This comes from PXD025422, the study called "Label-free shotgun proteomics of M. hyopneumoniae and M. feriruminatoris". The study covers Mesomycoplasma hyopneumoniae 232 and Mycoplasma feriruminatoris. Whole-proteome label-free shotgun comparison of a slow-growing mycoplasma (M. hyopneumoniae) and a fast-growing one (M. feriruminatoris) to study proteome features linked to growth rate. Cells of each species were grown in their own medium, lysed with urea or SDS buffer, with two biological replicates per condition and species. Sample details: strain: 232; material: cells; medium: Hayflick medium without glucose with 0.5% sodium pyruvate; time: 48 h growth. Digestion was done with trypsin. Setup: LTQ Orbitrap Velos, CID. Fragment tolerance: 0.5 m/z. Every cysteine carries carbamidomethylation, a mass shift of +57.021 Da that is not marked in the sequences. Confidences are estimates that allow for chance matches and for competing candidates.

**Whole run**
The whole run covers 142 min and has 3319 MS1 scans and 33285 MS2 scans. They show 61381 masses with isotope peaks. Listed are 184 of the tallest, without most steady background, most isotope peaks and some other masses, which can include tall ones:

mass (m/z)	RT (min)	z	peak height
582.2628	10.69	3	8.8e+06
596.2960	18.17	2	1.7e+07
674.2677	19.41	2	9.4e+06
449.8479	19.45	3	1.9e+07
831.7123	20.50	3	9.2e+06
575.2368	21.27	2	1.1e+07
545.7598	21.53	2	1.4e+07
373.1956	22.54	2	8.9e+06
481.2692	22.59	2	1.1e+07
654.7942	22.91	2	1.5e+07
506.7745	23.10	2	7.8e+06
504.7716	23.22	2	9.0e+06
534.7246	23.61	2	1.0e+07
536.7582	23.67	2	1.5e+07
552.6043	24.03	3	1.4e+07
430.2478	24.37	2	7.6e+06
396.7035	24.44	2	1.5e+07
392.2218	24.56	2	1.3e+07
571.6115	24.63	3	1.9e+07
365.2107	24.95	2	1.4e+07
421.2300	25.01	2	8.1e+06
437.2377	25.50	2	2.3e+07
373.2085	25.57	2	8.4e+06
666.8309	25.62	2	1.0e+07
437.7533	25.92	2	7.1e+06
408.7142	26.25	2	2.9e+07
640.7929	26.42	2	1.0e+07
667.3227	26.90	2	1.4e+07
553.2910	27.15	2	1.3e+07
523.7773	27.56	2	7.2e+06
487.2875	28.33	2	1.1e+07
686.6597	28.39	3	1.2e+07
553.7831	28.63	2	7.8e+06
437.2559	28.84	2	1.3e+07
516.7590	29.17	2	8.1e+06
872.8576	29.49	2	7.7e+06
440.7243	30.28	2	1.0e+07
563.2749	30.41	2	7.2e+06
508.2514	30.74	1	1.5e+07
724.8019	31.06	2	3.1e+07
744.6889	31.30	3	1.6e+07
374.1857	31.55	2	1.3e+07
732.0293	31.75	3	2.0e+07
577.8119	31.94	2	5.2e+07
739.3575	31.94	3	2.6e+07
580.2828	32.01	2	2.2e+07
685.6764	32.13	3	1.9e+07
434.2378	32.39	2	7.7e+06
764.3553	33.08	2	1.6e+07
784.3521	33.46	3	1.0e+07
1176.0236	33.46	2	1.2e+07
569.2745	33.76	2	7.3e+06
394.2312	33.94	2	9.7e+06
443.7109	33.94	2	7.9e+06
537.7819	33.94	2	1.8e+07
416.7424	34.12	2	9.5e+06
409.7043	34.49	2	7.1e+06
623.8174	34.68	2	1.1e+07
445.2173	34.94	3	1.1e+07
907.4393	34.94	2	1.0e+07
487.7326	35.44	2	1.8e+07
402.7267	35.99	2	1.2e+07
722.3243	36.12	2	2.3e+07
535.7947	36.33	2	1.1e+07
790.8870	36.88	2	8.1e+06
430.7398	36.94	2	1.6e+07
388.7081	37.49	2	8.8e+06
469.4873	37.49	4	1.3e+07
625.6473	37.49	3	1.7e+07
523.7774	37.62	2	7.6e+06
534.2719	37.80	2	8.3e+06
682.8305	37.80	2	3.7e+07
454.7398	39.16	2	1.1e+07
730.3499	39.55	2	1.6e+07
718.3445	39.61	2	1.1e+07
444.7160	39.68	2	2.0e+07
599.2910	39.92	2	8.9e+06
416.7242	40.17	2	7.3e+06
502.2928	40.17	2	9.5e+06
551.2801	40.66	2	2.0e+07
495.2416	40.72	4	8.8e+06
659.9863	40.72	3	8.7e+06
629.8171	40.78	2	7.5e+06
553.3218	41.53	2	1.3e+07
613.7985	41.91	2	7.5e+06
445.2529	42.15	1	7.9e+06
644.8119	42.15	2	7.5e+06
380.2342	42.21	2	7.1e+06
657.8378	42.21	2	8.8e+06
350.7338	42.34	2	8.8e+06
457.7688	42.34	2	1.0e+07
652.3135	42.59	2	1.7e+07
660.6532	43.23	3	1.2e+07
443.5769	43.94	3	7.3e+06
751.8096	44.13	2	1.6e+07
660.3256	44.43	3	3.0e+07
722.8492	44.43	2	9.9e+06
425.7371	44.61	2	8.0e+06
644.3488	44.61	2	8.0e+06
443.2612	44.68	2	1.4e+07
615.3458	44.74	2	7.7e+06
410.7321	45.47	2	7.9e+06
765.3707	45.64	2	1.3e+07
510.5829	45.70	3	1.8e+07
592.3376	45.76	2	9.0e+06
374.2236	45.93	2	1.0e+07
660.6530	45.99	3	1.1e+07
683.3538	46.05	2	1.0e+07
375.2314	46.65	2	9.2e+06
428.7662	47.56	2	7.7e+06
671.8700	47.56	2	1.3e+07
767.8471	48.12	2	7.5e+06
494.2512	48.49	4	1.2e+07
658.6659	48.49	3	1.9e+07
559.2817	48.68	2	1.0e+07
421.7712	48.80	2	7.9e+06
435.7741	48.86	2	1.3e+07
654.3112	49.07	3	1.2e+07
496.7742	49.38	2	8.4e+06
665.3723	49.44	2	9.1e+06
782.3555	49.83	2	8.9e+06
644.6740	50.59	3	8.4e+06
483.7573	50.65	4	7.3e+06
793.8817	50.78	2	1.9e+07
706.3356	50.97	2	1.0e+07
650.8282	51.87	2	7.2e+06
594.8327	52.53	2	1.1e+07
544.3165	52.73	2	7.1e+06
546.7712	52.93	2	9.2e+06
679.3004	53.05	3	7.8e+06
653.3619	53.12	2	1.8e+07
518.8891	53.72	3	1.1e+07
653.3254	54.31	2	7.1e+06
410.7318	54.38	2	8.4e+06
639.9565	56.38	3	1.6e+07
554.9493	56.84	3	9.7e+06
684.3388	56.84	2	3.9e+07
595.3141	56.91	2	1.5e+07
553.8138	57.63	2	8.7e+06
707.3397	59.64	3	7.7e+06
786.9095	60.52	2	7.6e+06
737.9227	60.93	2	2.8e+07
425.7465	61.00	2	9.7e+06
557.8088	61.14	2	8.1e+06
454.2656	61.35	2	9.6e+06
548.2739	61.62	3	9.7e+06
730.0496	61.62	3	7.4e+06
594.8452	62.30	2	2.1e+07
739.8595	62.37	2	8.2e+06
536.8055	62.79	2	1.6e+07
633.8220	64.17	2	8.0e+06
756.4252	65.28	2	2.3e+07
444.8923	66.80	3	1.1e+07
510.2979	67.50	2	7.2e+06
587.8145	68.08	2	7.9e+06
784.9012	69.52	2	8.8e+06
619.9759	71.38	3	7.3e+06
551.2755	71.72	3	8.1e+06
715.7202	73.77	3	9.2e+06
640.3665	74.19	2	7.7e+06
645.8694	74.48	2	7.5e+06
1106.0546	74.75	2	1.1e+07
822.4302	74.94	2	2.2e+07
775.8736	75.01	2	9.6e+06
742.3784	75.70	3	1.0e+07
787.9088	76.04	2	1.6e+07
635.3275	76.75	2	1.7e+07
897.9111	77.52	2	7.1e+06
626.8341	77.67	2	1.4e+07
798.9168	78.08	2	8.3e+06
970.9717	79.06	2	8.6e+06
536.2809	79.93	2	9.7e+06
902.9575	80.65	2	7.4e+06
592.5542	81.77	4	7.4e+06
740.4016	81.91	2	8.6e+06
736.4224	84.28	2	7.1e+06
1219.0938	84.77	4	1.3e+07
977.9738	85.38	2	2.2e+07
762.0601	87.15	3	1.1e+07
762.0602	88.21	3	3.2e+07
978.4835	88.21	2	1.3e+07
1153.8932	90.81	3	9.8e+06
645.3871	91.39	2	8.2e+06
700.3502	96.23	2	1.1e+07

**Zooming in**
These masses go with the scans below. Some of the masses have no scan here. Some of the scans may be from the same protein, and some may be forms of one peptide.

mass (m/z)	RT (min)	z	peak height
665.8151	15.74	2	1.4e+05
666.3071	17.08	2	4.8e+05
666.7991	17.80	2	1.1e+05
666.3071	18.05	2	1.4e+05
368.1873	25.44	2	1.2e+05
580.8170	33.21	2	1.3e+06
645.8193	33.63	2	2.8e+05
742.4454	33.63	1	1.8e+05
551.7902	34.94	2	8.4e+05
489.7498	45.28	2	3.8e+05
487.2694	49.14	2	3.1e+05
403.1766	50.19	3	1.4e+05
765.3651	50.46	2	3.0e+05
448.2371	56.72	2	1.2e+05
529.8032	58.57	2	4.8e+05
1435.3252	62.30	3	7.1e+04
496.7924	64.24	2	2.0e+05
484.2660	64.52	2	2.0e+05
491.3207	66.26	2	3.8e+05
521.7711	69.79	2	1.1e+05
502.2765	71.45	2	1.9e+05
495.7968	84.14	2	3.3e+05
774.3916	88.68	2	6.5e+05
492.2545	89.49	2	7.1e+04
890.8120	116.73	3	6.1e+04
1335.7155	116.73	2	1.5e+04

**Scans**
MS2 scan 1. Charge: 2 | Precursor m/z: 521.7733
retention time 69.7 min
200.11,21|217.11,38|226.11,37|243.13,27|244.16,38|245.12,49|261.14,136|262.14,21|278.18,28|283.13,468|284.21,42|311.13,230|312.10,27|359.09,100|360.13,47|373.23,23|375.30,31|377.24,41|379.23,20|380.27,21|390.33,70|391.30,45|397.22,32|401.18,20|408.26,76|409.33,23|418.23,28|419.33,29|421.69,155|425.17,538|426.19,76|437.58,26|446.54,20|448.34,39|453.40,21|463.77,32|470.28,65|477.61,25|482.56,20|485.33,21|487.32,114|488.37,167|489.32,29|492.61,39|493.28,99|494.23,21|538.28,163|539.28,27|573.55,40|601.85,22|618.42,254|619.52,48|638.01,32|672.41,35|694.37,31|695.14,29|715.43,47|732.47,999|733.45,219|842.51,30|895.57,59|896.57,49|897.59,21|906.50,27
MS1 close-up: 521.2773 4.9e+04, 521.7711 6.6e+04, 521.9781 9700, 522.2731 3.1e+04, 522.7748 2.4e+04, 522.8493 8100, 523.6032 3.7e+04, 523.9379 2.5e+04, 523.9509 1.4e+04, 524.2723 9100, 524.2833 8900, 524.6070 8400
Annotation: y2 (261.14); y5 (618.42); y6 (732.47); y7 (895.57); b2 (311.13); b3 (425.17); b4 (538.28); y2-NH3 (244.16); y4-H2O (487.32); y4-NH3 (488.37); y6-NH3 (715.43); a2 (283.13); a3 (397.22); b3 iso1 (426.19); y4-NH3 iso1 (489.32); b4 iso1 (539.28); y5 iso1 (619.52); y6 iso1 (733.45)
Sequence: FYNIPFNK (very strong)
Source protein: Lipoprotein B (mhp390, Q600R4, Mesomycoplasma hyopneumoniae)

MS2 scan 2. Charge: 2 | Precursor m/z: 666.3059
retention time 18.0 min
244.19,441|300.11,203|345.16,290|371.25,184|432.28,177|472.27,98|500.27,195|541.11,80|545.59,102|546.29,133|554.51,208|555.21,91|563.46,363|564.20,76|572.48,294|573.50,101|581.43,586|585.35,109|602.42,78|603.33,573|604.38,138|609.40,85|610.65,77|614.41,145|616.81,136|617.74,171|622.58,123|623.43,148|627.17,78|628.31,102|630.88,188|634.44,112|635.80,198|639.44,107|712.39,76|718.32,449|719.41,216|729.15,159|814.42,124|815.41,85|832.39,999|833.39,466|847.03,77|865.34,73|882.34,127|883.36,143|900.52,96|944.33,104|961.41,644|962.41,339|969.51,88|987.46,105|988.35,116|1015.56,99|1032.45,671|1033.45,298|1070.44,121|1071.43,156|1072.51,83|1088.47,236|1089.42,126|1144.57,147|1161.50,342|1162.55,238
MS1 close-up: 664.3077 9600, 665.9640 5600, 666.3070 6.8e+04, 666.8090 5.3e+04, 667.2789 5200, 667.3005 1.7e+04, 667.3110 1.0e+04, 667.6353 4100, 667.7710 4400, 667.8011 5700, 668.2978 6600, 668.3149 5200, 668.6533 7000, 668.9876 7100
Annotation: y2 (244.19); y3 (345.16); y4 (432.28); y5 (546.29); y6 (603.33); y7 (718.32); y8 (832.39); y9 (961.41); y10 (1032.45); y11 (1161.50); y11²⁺ (581.43); y12²⁺ (630.88); b3 (300.11); b4 (371.25); b5 (500.27); b6 (614.41); b9 (900.52); b10 (987.46); b11 (1088.47); y6-H2O (585.35); y8-H2O (814.42); b7-NH3 (712.39); b9-H2O (882.34); b9-NH3 (883.36); b11-H2O (1070.44); b11-NH3 (1071.43); a5 (472.27); y6 iso1 (604.38); y7 iso1 (719.41); y8 iso1 (833.39); y9 iso1 (962.41); y10 iso1 (1033.45); b11-NH3 iso1 (1072.51); b11 iso1 (1089.42); y11 iso1 (1162.55)
Sequence: AVEAENN(deam)GNSTPK (very strong)
Source protein: Lipoprotein B (mhp390, Q600R4, Mesomycoplasma hyopneumoniae)

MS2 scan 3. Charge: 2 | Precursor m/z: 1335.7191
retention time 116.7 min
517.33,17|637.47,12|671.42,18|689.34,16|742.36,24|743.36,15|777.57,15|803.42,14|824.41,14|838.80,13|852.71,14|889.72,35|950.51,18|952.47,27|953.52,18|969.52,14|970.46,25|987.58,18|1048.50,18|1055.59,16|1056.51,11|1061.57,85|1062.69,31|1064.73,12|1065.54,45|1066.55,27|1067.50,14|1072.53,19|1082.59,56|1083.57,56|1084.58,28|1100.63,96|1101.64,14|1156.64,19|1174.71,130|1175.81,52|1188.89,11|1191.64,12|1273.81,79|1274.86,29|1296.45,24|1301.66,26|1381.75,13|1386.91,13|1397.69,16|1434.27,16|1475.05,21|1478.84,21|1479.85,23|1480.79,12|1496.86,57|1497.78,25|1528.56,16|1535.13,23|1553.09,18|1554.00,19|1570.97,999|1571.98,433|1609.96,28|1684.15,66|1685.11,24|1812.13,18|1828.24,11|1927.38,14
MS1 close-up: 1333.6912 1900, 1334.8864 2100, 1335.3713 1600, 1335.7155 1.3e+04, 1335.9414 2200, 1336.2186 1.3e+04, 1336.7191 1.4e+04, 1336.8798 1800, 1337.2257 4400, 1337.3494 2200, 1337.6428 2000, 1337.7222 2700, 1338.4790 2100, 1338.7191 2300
Annotation: y9 (889.72); y11 (1061.57); y12 (1174.71); y13 (1273.81); y16 (1570.97); y17 (1684.15); b10 (1100.63); b14 (1496.86); b15 (1609.96); b9-NH3 (970.46); b10-H2O (1082.59); b10-NH3 (1083.57); b14-H2O (1478.84); b14-NH3 (1479.85); y11 iso1 (1062.69); b10-NH3 iso1 (1084.58); b10 iso1 (1101.64); y12 iso1 (1175.81); y13 iso1 (1274.86); b14-NH3 iso1 (1480.79); b14 iso1 (1497.78); y16 iso1 (1571.98); y17 iso1 (1685.11)
Sequence: NLLDSNSDQIPSLVLGDLSTASVLAK (strong)
Source protein: Lipoprotein B (mhp390, Q600R4, Mesomycoplasma hyopneumoniae)

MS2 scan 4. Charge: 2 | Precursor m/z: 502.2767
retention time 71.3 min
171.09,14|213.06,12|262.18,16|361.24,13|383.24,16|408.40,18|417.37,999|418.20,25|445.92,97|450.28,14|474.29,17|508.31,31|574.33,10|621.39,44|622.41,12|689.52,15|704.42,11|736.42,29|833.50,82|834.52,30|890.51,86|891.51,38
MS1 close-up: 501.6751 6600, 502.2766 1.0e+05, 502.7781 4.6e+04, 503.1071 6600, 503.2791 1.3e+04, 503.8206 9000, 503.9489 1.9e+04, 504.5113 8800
Annotation: y2 (262.18); y3 (361.24); y4 (508.31); y5 (621.39); y6 (736.42); y7 (833.50); y7²⁺ (417.37); y8 (890.51); y8²⁺ (445.92); b4 (383.24); y5 iso1 (622.41); y7 iso1 (834.52); y8 iso1 (891.51)
Sequence: LGPDLFVDK (very strong)
Source protein: Lipoprotein B (mhp390, Q600R4, Mesomycoplasma hyopneumoniae)

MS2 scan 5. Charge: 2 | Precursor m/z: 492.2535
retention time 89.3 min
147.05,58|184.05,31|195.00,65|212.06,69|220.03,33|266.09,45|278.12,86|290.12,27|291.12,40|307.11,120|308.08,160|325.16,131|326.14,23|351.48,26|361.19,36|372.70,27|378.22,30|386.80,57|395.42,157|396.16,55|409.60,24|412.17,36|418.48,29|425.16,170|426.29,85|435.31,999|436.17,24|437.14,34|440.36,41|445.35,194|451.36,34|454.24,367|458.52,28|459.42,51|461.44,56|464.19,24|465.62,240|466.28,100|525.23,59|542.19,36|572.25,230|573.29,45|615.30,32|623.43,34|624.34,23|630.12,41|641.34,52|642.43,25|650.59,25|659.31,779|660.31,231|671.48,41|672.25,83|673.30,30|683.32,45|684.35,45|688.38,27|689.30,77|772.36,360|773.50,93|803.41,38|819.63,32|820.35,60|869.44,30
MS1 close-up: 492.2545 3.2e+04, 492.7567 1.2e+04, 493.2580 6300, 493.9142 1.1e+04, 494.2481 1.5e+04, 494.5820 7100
Annotation: y1 (147.05); y2 (278.12); y3 (425.16); y4 (572.25); y5 (659.31); y6 (772.36); y7 (869.44); y7²⁺ (435.31); b2 (212.06); b3 (325.16); b4 (412.17); y5-H2O (641.34); b2-NH3 (195.00); b3-H2O (307.11); b3-NH3 (308.08); b5-NH3 (542.19); b6-H2O (688.38); b6-NH3 (689.30); b7-NH3 (820.35); a2 (184.05); y4 iso1 (573.29); y5-H2O iso1 (642.43); y5 iso1 (660.31); y6 iso1 (773.50)
Sequence: NPLSFFMK (very strong)
Source protein: DNA-directed RNA polymerase subunit beta' (rpoC, Q5ZZS2, Mesomycoplasma hyopneumoniae)

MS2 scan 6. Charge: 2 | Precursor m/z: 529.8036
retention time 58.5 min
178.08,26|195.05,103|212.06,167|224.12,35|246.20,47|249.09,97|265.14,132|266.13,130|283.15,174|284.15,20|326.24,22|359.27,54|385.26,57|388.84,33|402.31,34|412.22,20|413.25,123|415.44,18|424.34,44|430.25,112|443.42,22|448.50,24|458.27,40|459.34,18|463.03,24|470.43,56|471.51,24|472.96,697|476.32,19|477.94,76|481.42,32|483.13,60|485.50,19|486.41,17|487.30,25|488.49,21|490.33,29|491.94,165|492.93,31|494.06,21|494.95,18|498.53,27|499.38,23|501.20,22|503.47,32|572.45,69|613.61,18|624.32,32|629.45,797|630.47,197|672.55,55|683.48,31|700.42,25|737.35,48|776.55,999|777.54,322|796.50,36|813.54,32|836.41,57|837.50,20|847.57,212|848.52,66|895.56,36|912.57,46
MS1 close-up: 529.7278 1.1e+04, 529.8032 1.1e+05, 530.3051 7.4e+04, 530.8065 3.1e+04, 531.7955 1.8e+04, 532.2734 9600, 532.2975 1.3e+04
Annotation: y2 (246.20); y3 (359.27); y4 (458.27); y5 (572.45); y6 (629.45); y7 (776.55); y7²⁺ (388.84); y8 (847.57); y8²⁺ (424.34); y9²⁺ (472.96); b2 (212.06); b3 (283.15); b4 (430.25); b5 (487.30); b7 (700.42); b8 (813.54); b9 (912.57); b2-NH3 (195.05); b3-H2O (265.14); b4-H2O (412.22); b4-NH3 (413.25); b8-NH3 (796.50); b9-NH3 (895.56); a4 (402.31); y6 iso1 (630.47); y7 iso1 (777.54); y8 iso1 (848.52)
Sequence: NPAFGNVIVK (very strong)
Source protein: DNA-directed RNA polymerase subunit beta' (rpoC, Q5ZZS2, Mesomycoplasma hyopneumoniae)

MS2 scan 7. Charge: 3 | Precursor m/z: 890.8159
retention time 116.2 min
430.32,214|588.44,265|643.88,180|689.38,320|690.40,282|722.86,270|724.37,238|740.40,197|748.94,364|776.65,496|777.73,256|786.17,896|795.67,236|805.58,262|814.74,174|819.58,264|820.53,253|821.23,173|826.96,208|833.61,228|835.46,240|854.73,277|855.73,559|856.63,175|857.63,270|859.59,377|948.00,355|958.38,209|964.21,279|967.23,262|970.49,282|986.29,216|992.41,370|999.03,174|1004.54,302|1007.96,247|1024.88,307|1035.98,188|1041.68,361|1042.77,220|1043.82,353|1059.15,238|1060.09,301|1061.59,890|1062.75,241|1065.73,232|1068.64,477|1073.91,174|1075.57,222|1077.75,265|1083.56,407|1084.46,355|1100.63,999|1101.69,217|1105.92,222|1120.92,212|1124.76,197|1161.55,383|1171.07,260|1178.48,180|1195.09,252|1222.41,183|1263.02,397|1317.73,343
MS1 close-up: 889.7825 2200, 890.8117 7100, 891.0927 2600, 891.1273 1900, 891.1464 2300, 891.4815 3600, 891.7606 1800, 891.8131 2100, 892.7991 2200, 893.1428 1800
Annotation: y4 (430.32); y6 (588.44); y7 (689.38); y8 (776.65); y10 (1004.54); y11 (1061.59); y16²⁺ (786.17); y19²⁺ (964.21); y20²⁺ (1007.96); y24²⁺ (1222.41); b8 (859.59); b10 (1100.63); b14²⁺ (748.94); b15²⁺ (805.58); b18²⁺ (948.00); b21²⁺ (1077.75); b23²⁺ (1171.07); b25²⁺ (1263.02); b9-NH3 (970.49); b21-H2O²⁺ (1068.64); y8 iso1 (777.73); y11 iso1 (1062.75); b10 iso1 (1101.69)
Sequence: NLLDSNSDQIPSLVLGDLSTASVLAK (strong)
Source protein: Lipoprotein B (mhp390, Q600R4, Mesomycoplasma hyopneumoniae)

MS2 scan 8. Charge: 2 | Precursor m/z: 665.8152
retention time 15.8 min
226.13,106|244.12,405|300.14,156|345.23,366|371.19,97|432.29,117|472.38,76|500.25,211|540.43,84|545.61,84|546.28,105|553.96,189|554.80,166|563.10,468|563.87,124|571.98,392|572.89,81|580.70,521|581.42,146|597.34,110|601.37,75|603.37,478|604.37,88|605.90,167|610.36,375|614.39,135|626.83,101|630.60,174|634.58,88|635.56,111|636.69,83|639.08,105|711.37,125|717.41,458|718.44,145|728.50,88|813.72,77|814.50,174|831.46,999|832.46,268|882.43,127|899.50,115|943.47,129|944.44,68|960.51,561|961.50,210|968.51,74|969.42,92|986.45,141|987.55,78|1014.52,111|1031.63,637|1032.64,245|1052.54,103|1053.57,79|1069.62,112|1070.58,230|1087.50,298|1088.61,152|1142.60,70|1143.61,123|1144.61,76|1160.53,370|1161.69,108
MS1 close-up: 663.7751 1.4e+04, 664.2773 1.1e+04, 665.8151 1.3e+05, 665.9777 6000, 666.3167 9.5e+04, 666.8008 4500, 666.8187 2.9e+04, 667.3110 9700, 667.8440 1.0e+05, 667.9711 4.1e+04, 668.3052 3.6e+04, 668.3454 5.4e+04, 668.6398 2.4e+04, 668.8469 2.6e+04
Relative to scan 2, the neutral mass is about 0.98 Da lighter. The peaks in common include that scan's b5, b6, y2, y3, y4, y5, y6 and y12²⁺.
Annotation: y2 (244.12); y3 (345.23); y4 (432.29); y5 (546.28); y6 (603.37); y7 (717.41); y8 (831.46); y9 (960.51); y10 (1031.63); y11 (1160.53); y11²⁺ (580.70); y12²⁺ (630.60); b3 (300.14); b4 (371.19); b5 (500.25); b6 (614.39); b7 (728.50); b9 (899.50); b10 (986.45); b11 (1087.50); y2-H2O (226.13); y9-NH3 (943.47); y10-NH3 (1014.52); y11-H2O (1142.60); y11-H2O²⁺ (571.98); b6-NH3 (597.34); b7-NH3 (711.37); b9-NH3 (882.43); b10-H2O (968.51); b10-NH3 (969.42); y6 iso1 (604.37); y7 iso1 (718.44); y8 iso1 (832.46); y9-NH3 iso1 (944.44); y9 iso1 (961.50); b10 iso1 (987.55); y10 iso1 (1032.64); b11 iso1 (1088.61); y11 iso1 (1161.69)
Sequence: AVEAENNGNSTPK (very strong)
Source protein: Lipoprotein B (mhp390, Q600R4, Mesomycoplasma hyopneumoniae)

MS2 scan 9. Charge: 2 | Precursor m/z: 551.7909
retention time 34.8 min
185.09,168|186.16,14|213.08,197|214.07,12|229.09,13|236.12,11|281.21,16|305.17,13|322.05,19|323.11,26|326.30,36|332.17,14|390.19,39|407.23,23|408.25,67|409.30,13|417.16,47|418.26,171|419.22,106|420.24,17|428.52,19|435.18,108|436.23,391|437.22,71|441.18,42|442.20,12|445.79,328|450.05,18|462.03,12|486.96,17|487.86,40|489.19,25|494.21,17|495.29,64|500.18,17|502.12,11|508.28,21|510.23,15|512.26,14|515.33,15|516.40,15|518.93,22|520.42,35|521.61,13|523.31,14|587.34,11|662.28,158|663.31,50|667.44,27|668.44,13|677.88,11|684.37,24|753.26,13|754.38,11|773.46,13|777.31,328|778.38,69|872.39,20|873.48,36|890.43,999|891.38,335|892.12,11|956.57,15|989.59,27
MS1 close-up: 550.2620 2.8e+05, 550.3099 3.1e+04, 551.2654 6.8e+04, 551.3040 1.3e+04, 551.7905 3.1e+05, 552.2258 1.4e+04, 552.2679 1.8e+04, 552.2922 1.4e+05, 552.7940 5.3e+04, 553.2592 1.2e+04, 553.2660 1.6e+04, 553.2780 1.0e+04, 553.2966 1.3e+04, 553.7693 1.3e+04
Annotation: y4 (419.22); y6 (662.28); y7 (777.31); y8 (890.43); y8²⁺ (445.79); y9 (989.59); y9²⁺ (495.29); b2 (213.08); b3 (326.30); b4 (441.18); b6 (684.37); y8-H2O (872.39); y8-NH3 (873.48); b6-NH3 (667.44); a2 (185.09); y4 iso1 (420.24); b4 iso1 (442.20); y6 iso1 (663.31); b6-NH3 iso1 (668.44); y7 iso1 (778.38); y8 iso1 (891.38)
Sequence: LVLDNESNAK (very strong)
Source protein: Lipoprotein B (mhp390, Q600R4, Mesomycoplasma hyopneumoniae)

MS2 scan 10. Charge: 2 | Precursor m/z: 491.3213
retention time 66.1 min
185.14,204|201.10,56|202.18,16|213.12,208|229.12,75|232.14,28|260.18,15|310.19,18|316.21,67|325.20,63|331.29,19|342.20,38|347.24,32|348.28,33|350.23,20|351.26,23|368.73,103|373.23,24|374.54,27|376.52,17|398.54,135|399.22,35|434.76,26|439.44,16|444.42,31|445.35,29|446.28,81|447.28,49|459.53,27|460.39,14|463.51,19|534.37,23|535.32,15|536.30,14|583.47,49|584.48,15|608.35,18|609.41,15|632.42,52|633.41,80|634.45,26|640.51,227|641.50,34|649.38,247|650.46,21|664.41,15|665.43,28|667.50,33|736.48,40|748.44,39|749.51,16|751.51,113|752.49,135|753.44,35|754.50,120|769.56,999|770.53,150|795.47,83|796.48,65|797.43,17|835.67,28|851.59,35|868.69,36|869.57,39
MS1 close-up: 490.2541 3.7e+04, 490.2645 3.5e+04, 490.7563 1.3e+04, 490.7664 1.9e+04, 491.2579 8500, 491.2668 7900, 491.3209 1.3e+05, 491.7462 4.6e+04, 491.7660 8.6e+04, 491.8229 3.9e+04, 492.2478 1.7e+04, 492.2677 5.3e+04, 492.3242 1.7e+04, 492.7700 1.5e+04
Annotation: y3 (373.23); y5 (583.47); y6 (640.51); y7 (769.56); y8 (868.69); b2 (213.12); b3 (342.20); b4 (399.22); b8 (835.67); y7-H2O (751.51); y7-NH3 (752.49); y8-NH3 (851.59); a2 (185.14); y5 iso1 (584.48); y6 iso1 (641.50); y7-NH3 iso1 (753.44); y7 iso1 (770.53)
Sequence: LVEGPIILK (very strong)
Source protein: DNA-directed RNA polymerase subunit beta' (rpoC, Q5ZZS2, Mesomycoplasma hyopneumoniae)

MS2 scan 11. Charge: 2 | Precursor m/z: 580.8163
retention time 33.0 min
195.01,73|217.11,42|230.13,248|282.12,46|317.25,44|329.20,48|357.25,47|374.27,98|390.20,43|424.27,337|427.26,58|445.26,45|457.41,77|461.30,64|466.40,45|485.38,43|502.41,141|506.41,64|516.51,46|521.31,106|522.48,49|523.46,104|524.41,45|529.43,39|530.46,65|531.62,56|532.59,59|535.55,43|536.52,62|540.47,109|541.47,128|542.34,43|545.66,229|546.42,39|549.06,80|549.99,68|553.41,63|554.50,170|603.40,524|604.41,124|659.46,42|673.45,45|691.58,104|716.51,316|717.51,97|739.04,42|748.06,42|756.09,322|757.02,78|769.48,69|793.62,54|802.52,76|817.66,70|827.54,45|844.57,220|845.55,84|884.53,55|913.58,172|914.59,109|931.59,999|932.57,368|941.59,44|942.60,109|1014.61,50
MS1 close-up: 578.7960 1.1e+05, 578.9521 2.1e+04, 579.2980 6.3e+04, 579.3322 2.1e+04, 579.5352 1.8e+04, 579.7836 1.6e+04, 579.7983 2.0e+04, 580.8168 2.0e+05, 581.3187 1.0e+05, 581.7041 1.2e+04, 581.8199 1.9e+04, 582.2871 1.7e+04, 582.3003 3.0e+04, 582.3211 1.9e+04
Annotation: y3 (374.27); y4 (502.41); y5 (603.40); y6 (716.51); y7 (844.57); y8 (931.59); y8²⁺ (466.40); b2 (230.13); b3 (317.25); b4 (445.26); b6 (659.46); b9 (1014.61); y3-NH3 (357.25); y4-NH3 (485.38); y7-NH3 (827.54); y8-H2O (913.58); y9-H2O²⁺ (521.31); b4-H2O (427.26); b5-H2O (540.47); b7-H2O (769.48); b8-NH3 (884.53); y5 iso1 (604.41); y6 iso1 (717.51); y7 iso1 (845.55); y8 iso1 (932.57)
Sequence: TQSQLTQNIK (very strong)
Source protein: Lipoprotein B (mhp390, Q600R4, Mesomycoplasma hyopneumoniae)

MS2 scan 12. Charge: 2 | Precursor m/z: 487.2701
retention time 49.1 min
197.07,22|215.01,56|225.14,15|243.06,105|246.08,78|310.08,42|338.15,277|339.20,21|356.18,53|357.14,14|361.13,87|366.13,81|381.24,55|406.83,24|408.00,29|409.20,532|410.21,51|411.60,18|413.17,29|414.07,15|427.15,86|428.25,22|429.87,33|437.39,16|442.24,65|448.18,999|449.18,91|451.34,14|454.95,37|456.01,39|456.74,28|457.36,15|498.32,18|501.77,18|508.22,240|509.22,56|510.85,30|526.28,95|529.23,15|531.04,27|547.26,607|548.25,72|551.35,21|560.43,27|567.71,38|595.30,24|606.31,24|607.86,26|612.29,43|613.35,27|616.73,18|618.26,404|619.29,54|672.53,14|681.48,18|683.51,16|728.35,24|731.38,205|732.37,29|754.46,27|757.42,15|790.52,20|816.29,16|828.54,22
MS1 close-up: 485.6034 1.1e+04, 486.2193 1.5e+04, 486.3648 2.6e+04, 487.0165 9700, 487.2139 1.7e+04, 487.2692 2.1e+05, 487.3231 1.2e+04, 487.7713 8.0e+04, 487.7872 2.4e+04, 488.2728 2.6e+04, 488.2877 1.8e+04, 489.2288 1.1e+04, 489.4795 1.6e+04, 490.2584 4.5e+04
Annotation: y2 (246.08); y3 (361.13); y4 (448.18); y5 (547.26); y6 (618.26); y7 (731.38); y7²⁺ (366.13); b2 (243.06); b3 (356.18); b4 (427.15); b5 (526.28); b6 (613.35); b7 (728.35); b3-H2O (338.15); b4-H2O (409.20); b5-H2O (508.22); b6-H2O (595.30); a2 (215.01); b3 iso1 (357.14); b4-H2O iso1 (410.21); b4 iso1 (428.25); y4 iso1 (449.18); b5-H2O iso1 (509.22); y5 iso1 (548.25); y6 iso1 (619.29); y7 iso1 (732.37)
Sequence: ELLAVSDAR (very strong)
Source protein: DNA-directed RNA polymerase subunit beta' (rpoC, Q5ZZS2, Mesomycoplasma hyopneumoniae)

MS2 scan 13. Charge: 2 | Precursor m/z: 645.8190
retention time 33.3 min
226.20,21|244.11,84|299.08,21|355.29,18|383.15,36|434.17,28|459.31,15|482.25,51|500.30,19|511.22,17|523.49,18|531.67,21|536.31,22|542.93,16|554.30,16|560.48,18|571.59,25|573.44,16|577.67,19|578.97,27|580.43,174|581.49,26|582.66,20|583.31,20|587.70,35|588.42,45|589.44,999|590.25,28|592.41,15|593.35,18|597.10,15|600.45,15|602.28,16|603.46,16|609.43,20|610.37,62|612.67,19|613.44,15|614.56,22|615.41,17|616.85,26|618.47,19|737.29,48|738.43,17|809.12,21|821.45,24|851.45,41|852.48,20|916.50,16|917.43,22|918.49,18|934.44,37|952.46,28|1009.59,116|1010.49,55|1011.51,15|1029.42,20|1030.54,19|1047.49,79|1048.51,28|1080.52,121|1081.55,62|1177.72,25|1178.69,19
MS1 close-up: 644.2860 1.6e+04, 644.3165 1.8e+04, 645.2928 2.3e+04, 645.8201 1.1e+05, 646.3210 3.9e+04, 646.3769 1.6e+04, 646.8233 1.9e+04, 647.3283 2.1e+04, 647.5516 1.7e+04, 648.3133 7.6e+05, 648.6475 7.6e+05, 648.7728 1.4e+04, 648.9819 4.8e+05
Annotation: y2 (244.11); y7 (851.45); y8 (952.46); y9 (1009.59); y10 (1080.52); y11 (1177.72); y11²⁺ (589.44); b10 (1047.49); y2-H2O (226.20); y8-H2O (934.44); y11-H2O²⁺ (580.43); b10-H2O (1029.42); y7 iso1 (852.48); y9 iso1 (1010.49); b10 iso1 (1048.51); y10 iso1 (1081.55); y11 iso1 (1178.69)
Sequence: IPAGTNSNYEPK (very strong)
Source protein: DNA-directed RNA polymerase subunit beta' (rpoC, Q5ZZS2, Mesomycoplasma hyopneumoniae)

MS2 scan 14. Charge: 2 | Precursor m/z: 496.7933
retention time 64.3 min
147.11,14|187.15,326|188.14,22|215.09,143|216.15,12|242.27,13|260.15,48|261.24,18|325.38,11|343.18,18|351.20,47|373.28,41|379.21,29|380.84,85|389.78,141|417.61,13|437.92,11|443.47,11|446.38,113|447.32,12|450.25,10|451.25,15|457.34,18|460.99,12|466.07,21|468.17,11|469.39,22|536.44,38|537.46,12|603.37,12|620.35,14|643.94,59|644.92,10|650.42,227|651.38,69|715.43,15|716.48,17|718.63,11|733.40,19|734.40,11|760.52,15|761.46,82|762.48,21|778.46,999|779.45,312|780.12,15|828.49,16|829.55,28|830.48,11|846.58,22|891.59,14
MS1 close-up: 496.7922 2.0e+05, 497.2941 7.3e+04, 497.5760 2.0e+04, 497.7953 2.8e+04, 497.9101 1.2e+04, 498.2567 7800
Annotation: y2 (260.15); y3 (373.28); y4 (536.44); y5 (650.42); y6 (778.46); y6²⁺ (389.78); y7²⁺ (446.38); b2 (215.09); b7 (846.58); y6-NH3 (761.46); b7-NH3 (829.55); a2 (187.15); y4 iso1 (537.46); y5 iso1 (651.38); y6-NH3 iso1 (762.48); y6 iso1 (779.45); b7-NH3 iso1 (830.48)
Sequence: TLQNYLLK (very strong)
Source protein: DNA-directed RNA polymerase subunit beta' (rpoC, Q5ZZS2, Mesomycoplasma hyopneumoniae)

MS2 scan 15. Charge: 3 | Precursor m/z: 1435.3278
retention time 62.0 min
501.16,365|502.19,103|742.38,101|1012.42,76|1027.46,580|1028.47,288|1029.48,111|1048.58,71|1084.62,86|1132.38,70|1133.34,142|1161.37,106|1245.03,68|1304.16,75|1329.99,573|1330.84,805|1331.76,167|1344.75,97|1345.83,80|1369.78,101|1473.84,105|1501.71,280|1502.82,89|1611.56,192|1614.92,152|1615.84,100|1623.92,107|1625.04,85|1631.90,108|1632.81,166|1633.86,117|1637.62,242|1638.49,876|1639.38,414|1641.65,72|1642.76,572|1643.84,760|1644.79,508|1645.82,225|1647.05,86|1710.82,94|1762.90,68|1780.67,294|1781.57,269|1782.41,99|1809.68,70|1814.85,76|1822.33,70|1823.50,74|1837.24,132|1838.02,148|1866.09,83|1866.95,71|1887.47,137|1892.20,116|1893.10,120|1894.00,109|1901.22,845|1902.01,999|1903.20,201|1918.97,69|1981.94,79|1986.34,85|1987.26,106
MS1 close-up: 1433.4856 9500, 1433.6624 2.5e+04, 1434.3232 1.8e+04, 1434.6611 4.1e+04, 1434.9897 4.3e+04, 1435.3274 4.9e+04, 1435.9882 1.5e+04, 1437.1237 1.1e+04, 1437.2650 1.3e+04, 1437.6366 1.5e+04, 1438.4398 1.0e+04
Annotation: none made
Sequence: no confident match

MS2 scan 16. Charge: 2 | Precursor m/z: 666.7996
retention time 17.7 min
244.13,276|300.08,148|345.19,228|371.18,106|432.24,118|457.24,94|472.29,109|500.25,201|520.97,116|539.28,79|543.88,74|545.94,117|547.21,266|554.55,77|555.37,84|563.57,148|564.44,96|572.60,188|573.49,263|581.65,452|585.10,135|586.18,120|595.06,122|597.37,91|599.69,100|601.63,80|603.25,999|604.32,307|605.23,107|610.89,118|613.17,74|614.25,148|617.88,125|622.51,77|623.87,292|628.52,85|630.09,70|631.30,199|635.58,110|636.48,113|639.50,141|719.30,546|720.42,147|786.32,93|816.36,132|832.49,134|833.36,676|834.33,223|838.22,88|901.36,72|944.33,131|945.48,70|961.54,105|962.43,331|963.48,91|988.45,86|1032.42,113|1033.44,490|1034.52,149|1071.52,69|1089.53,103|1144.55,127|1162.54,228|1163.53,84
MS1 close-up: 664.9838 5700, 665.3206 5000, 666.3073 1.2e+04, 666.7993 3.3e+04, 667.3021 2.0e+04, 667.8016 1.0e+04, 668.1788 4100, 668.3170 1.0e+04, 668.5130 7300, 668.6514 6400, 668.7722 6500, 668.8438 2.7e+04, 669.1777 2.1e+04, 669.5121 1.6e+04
Relative to scan 2, this peptide measures about 0.99 Da heavier. Shared peaks include that scan's b4, b5, b6, y2, y3, y4, y11²⁺ and y12²⁺.
Annotation: y2 (244.13); y3 (345.19); y4 (432.24); y5 (547.21); y6 (604.32); y7 (719.30); y8 (833.36); y9 (962.43); y10 (1033.44); y11 (1162.54); y11²⁺ (581.65); y12²⁺ (631.30); b3 (300.08); b4 (371.18); b5 (500.25); b6 (614.25); b8 (786.32); b9 (901.36); b10 (988.45); b11 (1089.53); y8-NH3 (816.36); y12-H2O²⁺ (622.51); b11-H2O (1071.52); a5 (472.29); y6 iso1 (605.23); y7 iso1 (720.42); y8 iso1 (834.33); y9 iso1 (963.48); y10 iso1 (1034.52); y11 iso1 (1163.53)
Sequence: AVEAENN(deam)GN(deam)STPK (very strong)
Source protein: Lipoprotein B (mhp390, Q600R4, Mesomycoplasma hyopneumoniae)

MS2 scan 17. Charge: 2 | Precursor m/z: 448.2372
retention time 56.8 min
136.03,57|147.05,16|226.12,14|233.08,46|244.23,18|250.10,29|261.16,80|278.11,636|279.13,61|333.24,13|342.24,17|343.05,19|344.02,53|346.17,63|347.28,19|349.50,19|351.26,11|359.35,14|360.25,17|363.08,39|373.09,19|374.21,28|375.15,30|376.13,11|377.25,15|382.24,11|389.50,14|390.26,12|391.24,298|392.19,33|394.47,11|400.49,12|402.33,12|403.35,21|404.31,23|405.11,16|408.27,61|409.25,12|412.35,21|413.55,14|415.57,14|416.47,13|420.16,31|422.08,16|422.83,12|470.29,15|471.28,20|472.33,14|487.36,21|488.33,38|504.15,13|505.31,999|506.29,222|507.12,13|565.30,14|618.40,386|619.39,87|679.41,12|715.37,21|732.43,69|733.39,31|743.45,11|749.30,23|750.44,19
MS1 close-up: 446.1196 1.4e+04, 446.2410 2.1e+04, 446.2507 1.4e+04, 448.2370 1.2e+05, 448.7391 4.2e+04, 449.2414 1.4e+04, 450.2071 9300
Relative to scan 1, the neutral mass is about 147.07 Da lighter. The peaks in common include that scan's y5. Moved by the same mass: scan 1's b3 to 278.11 (b2 here), b4 to 391.24 (b3 here).
Annotation: y3 (408.27); y4 (505.31); y5 (618.40); b2 (278.11); b3 (391.24); b6 (749.30); y4-H2O (487.36); y6-NH3 (715.37); b3-NH3 (374.21); b4-NH3 (471.28); a2 (250.10); y2 or b2-NH3 (261.16); b3 iso1 (392.19); y3 iso1 (409.25); y4 iso1 (506.29); y5 iso1 (619.39)
Sequence: YNIPFNK (very strong)
Source protein: Lipoprotein B (mhp390, Q600R4, Mesomycoplasma hyopneumoniae)

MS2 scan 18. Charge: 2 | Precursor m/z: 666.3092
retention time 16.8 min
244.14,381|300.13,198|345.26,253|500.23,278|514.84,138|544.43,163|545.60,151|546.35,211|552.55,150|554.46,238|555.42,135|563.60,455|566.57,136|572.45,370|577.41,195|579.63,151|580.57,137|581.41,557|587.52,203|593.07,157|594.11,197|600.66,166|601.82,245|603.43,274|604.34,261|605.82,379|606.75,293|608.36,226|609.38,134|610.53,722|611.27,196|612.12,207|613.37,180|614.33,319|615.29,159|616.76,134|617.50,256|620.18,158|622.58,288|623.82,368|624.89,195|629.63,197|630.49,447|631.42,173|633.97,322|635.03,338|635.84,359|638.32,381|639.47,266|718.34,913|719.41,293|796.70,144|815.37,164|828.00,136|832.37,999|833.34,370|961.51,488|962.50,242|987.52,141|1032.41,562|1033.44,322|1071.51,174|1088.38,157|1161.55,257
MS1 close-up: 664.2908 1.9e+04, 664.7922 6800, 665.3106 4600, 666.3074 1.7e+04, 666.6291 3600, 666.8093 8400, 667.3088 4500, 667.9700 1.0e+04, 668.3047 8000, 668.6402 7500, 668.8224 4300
Same precursor as scan 2. The peaks in common include scan 2's y5, y6, y7, y8, y9, y10, y11 and y11²⁺.
Annotation: y2 (244.14); y3 (345.26); y5 (546.35); y6 (603.43); y7 (718.34); y8 (832.37); y9 (961.51); y10 (1032.41); y11 (1161.55); y11²⁺ (581.41); b3 (300.13); b5 (500.23); b6 (614.33); b10 (987.52); b11 (1088.38); y8-NH3 (815.37); b11-NH3 (1071.51); b6 iso1 (615.29); y7 iso1 (719.41); y8 iso1 (833.34); y9 iso1 (962.50); y10 iso1 (1033.44)
Sequence: AVEAENN(deam)GNSTPK (strong) / AVEAENNGN(deam)STPK (very weak)
The site of the modification is ambiguous.
Source protein: Lipoprotein B (mhp390, Q600R4, Mesomycoplasma hyopneumoniae)

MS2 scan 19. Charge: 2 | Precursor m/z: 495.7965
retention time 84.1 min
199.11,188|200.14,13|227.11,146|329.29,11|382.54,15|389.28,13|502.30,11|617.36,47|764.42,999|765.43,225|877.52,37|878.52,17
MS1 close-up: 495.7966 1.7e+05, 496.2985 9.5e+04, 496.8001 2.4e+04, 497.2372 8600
Annotation: y3 (389.28); y4 (502.30); y5 (617.36); y6 (764.42); y7 (877.52); b2 (227.11); a2 (199.11); y6 iso1 (765.43); y7 iso1 (878.52)
Sequence: IIFDLIEK (very strong)
Source protein: Lipoprotein B (mhp390, Q600R4, Mesomycoplasma hyopneumoniae)

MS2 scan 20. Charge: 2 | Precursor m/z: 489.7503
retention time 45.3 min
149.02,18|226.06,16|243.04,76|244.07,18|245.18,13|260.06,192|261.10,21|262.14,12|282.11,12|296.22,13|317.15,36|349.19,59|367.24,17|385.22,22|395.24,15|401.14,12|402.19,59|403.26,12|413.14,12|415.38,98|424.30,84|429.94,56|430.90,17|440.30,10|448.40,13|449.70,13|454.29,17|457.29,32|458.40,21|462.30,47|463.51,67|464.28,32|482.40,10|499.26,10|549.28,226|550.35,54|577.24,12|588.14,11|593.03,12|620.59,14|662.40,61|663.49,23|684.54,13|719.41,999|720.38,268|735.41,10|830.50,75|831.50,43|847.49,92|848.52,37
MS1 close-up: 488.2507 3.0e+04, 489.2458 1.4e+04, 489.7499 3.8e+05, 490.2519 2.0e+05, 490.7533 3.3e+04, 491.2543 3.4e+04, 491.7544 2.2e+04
Annotation: y3 (349.19); y4 (462.30); y5 (549.28); y6 (662.40); y7 (719.41); y8 (847.49); y8²⁺ (424.30); b2 (260.06); b3 (317.15); y8-NH3 (830.50); y8-H2O²⁺ (415.38); b2-NH3 (243.04); a4 (402.19); y5 iso1 (550.35); y6 iso1 (663.49); y7 iso1 (720.38); y8-NH3 iso1 (831.50); y8 iso1 (848.52)
Sequence: MQGISISDK (very strong)
Source protein: DNA-directed RNA polymerase subunit beta' (rpoC, Q5ZZS2, Mesomycoplasma hyopneumoniae)

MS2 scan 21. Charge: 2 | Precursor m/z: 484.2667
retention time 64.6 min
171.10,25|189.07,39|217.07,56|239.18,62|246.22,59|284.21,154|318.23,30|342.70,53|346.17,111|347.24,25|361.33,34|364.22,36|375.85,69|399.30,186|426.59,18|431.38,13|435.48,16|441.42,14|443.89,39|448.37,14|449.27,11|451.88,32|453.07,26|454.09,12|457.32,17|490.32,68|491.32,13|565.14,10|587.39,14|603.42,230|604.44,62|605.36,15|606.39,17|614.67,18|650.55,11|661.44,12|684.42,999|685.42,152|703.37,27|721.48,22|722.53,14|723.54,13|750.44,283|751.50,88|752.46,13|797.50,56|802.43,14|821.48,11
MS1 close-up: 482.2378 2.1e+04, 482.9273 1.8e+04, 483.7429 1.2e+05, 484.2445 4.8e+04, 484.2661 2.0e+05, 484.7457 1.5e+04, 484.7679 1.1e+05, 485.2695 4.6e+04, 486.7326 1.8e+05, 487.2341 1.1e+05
Annotation: y5 (684.42); y5²⁺ (342.70); y6 (797.50); y6²⁺ (399.30); b2 (171.10); b3 (284.21); y5 iso1 (685.42)
Sequence: GLIPYYNK (moderate)
Source protein: Lipoprotein B (mhp390, Q600R4, Mesomycoplasma hyopneumoniae), if the peptide is right

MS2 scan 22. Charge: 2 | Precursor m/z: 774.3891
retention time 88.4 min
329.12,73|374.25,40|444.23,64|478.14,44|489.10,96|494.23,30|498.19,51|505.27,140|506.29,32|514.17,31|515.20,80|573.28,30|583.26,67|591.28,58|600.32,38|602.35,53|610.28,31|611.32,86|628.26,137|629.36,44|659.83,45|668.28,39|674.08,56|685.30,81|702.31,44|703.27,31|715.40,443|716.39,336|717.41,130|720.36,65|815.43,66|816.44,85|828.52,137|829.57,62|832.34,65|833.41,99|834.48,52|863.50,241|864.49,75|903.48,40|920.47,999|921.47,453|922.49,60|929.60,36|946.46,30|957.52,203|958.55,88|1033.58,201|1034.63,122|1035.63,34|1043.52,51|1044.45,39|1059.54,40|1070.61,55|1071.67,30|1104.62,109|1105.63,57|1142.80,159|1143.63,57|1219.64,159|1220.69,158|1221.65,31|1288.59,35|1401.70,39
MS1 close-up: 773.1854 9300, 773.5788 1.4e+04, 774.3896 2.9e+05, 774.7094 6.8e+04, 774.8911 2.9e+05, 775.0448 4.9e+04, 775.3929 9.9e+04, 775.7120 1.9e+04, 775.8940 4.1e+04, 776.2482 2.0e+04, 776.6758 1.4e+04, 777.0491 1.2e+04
Annotation: y3 (374.25); y4 (489.10); y5 (602.35); y6 (716.39); y7 (863.50); y8 (920.47); y9 (1033.58); y10 (1104.62); y11 (1219.64); y12²⁺ (659.83); b3 (329.12); b4 (444.23); b5 (515.20); b6 (628.26); b7 (685.30); b8 (832.34); b9 (946.46); b10 (1059.54); b12 (1288.59); b13 (1401.70); y8-NH3 (903.48); b5-NH3 (498.19); b6-NH3 (611.32); b7-NH3 (668.28); b8-NH3 (815.43); a6 (600.32); b6 iso1 (629.36); y6 iso1 (717.41); y7 iso1 (864.49); y8 iso1 (921.47); y9 iso1 (1034.63); y10 iso1 (1105.63)
Sequence: NDVDALGFNLDNLK (very strong)
Source protein: Lipoprotein B (mhp390, Q600R4, Mesomycoplasma hyopneumoniae)

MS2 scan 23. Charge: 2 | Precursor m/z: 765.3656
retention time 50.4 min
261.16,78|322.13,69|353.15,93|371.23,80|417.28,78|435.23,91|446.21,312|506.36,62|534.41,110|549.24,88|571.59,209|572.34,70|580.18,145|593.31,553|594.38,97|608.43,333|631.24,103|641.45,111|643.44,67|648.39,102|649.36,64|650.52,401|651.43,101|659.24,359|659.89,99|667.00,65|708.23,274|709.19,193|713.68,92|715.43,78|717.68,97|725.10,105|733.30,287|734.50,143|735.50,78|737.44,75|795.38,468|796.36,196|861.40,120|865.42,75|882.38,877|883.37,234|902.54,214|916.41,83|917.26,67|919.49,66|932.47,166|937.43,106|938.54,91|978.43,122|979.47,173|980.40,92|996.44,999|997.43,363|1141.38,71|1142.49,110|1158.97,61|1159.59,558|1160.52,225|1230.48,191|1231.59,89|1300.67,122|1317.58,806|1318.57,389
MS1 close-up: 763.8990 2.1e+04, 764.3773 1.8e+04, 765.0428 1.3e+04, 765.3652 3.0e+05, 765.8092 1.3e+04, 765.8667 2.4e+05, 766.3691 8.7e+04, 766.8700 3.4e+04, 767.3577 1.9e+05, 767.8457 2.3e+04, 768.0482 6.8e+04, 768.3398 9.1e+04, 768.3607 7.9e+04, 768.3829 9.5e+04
Annotation: y2 (261.16); y4 (446.21); y5 (593.31); y6 (708.23); y7 (795.38); y8 (882.38); y9 (996.44); y10 (1159.59); y10²⁺ (580.18); y11 (1230.48); y12 (1317.58); y12²⁺ (659.24); b5 (534.41); b6 (648.39); b9 (937.43); y8-NH3 (865.42); y9-H2O (978.43); y9-NH3 (979.47); y10-NH3 (1142.49); b4-H2O (353.15); b6-NH3 (631.24); b9-H2O (919.49); a5 (506.36); y5 iso1 (594.38); y7 iso1 (796.36); y8 iso1 (883.37); y9-NH3 iso1 (980.40); y9 iso1 (997.43); y10 iso1 (1160.52); y11 iso1 (1231.59); y12 iso1 (1318.57)
Sequence: LVSAYNSSDFGQNK (very strong)
Source protein: Lipoprotein B (mhp390, Q600R4, Mesomycoplasma hyopneumoniae)

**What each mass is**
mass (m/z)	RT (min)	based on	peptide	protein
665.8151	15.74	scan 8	AVEAENNGNSTPK	mhp390
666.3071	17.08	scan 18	AVEAENN(deam)GNSTPK (site uncertain)	mhp390
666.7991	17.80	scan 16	AVEAENN(deam)GN(deam)STPK	mhp390
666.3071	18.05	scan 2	AVEAENN(deam)GNSTPK	mhp390
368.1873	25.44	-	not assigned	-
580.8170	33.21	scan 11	TQSQLTQNIK	mhp390
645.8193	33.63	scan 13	IPAGTNSNYEPK	rpoC
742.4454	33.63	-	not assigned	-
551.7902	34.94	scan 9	LVLDNESNAK	mhp390
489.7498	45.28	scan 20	MQGISISDK	rpoC
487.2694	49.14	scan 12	ELLAVSDAR	rpoC
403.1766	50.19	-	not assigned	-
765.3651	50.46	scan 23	LVSAYNSSDFGQNK	mhp390
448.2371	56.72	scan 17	YNIPFNK	mhp390
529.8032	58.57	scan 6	NPAFGNVIVK	rpoC
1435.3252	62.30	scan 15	not assigned	-
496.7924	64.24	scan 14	TLQNYLLK	rpoC
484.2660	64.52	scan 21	GLIPYYNK (uncertain)	mhp390, if the peptide is right
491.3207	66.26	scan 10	LVEGPIILK	rpoC
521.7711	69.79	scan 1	FYNIPFNK	mhp390
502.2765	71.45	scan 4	LGPDLFVDK	mhp390
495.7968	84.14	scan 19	IIFDLIEK	mhp390
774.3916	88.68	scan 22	NDVDALGFNLDNLK	mhp390
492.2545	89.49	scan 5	NPLSFFMK	rpoC
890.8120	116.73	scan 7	NLLDSNSDQIPSLVLGDLSTASVLAK	mhp390
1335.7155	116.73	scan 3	NLLDSNSDQIPSLVLGDLSTASVLAK	mhp390

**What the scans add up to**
- Scans 1, 2, 3, 4, 7, 8, 9, 11, 16, 17, 18, 19, 22 and 23: 10 peptides of Lipoprotein B (mhp390, Q600R4, Mesomycoplasma hyopneumoniae). These scans cover residues 76-121, 133-185 and 200-212 of its 604 residues. Scan 21 may belong here too.
- Scans 5, 6, 10, 12, 13, 14 and 20: 7 peptides of DNA-directed RNA polymerase subunit beta' (rpoC, Q5ZZS2, Mesomycoplasma hyopneumoniae). These scans cover residues 1237-1262, 1270-1278, 1325-1334, 1384-1395 and 1402-1409 of its 1412 residues.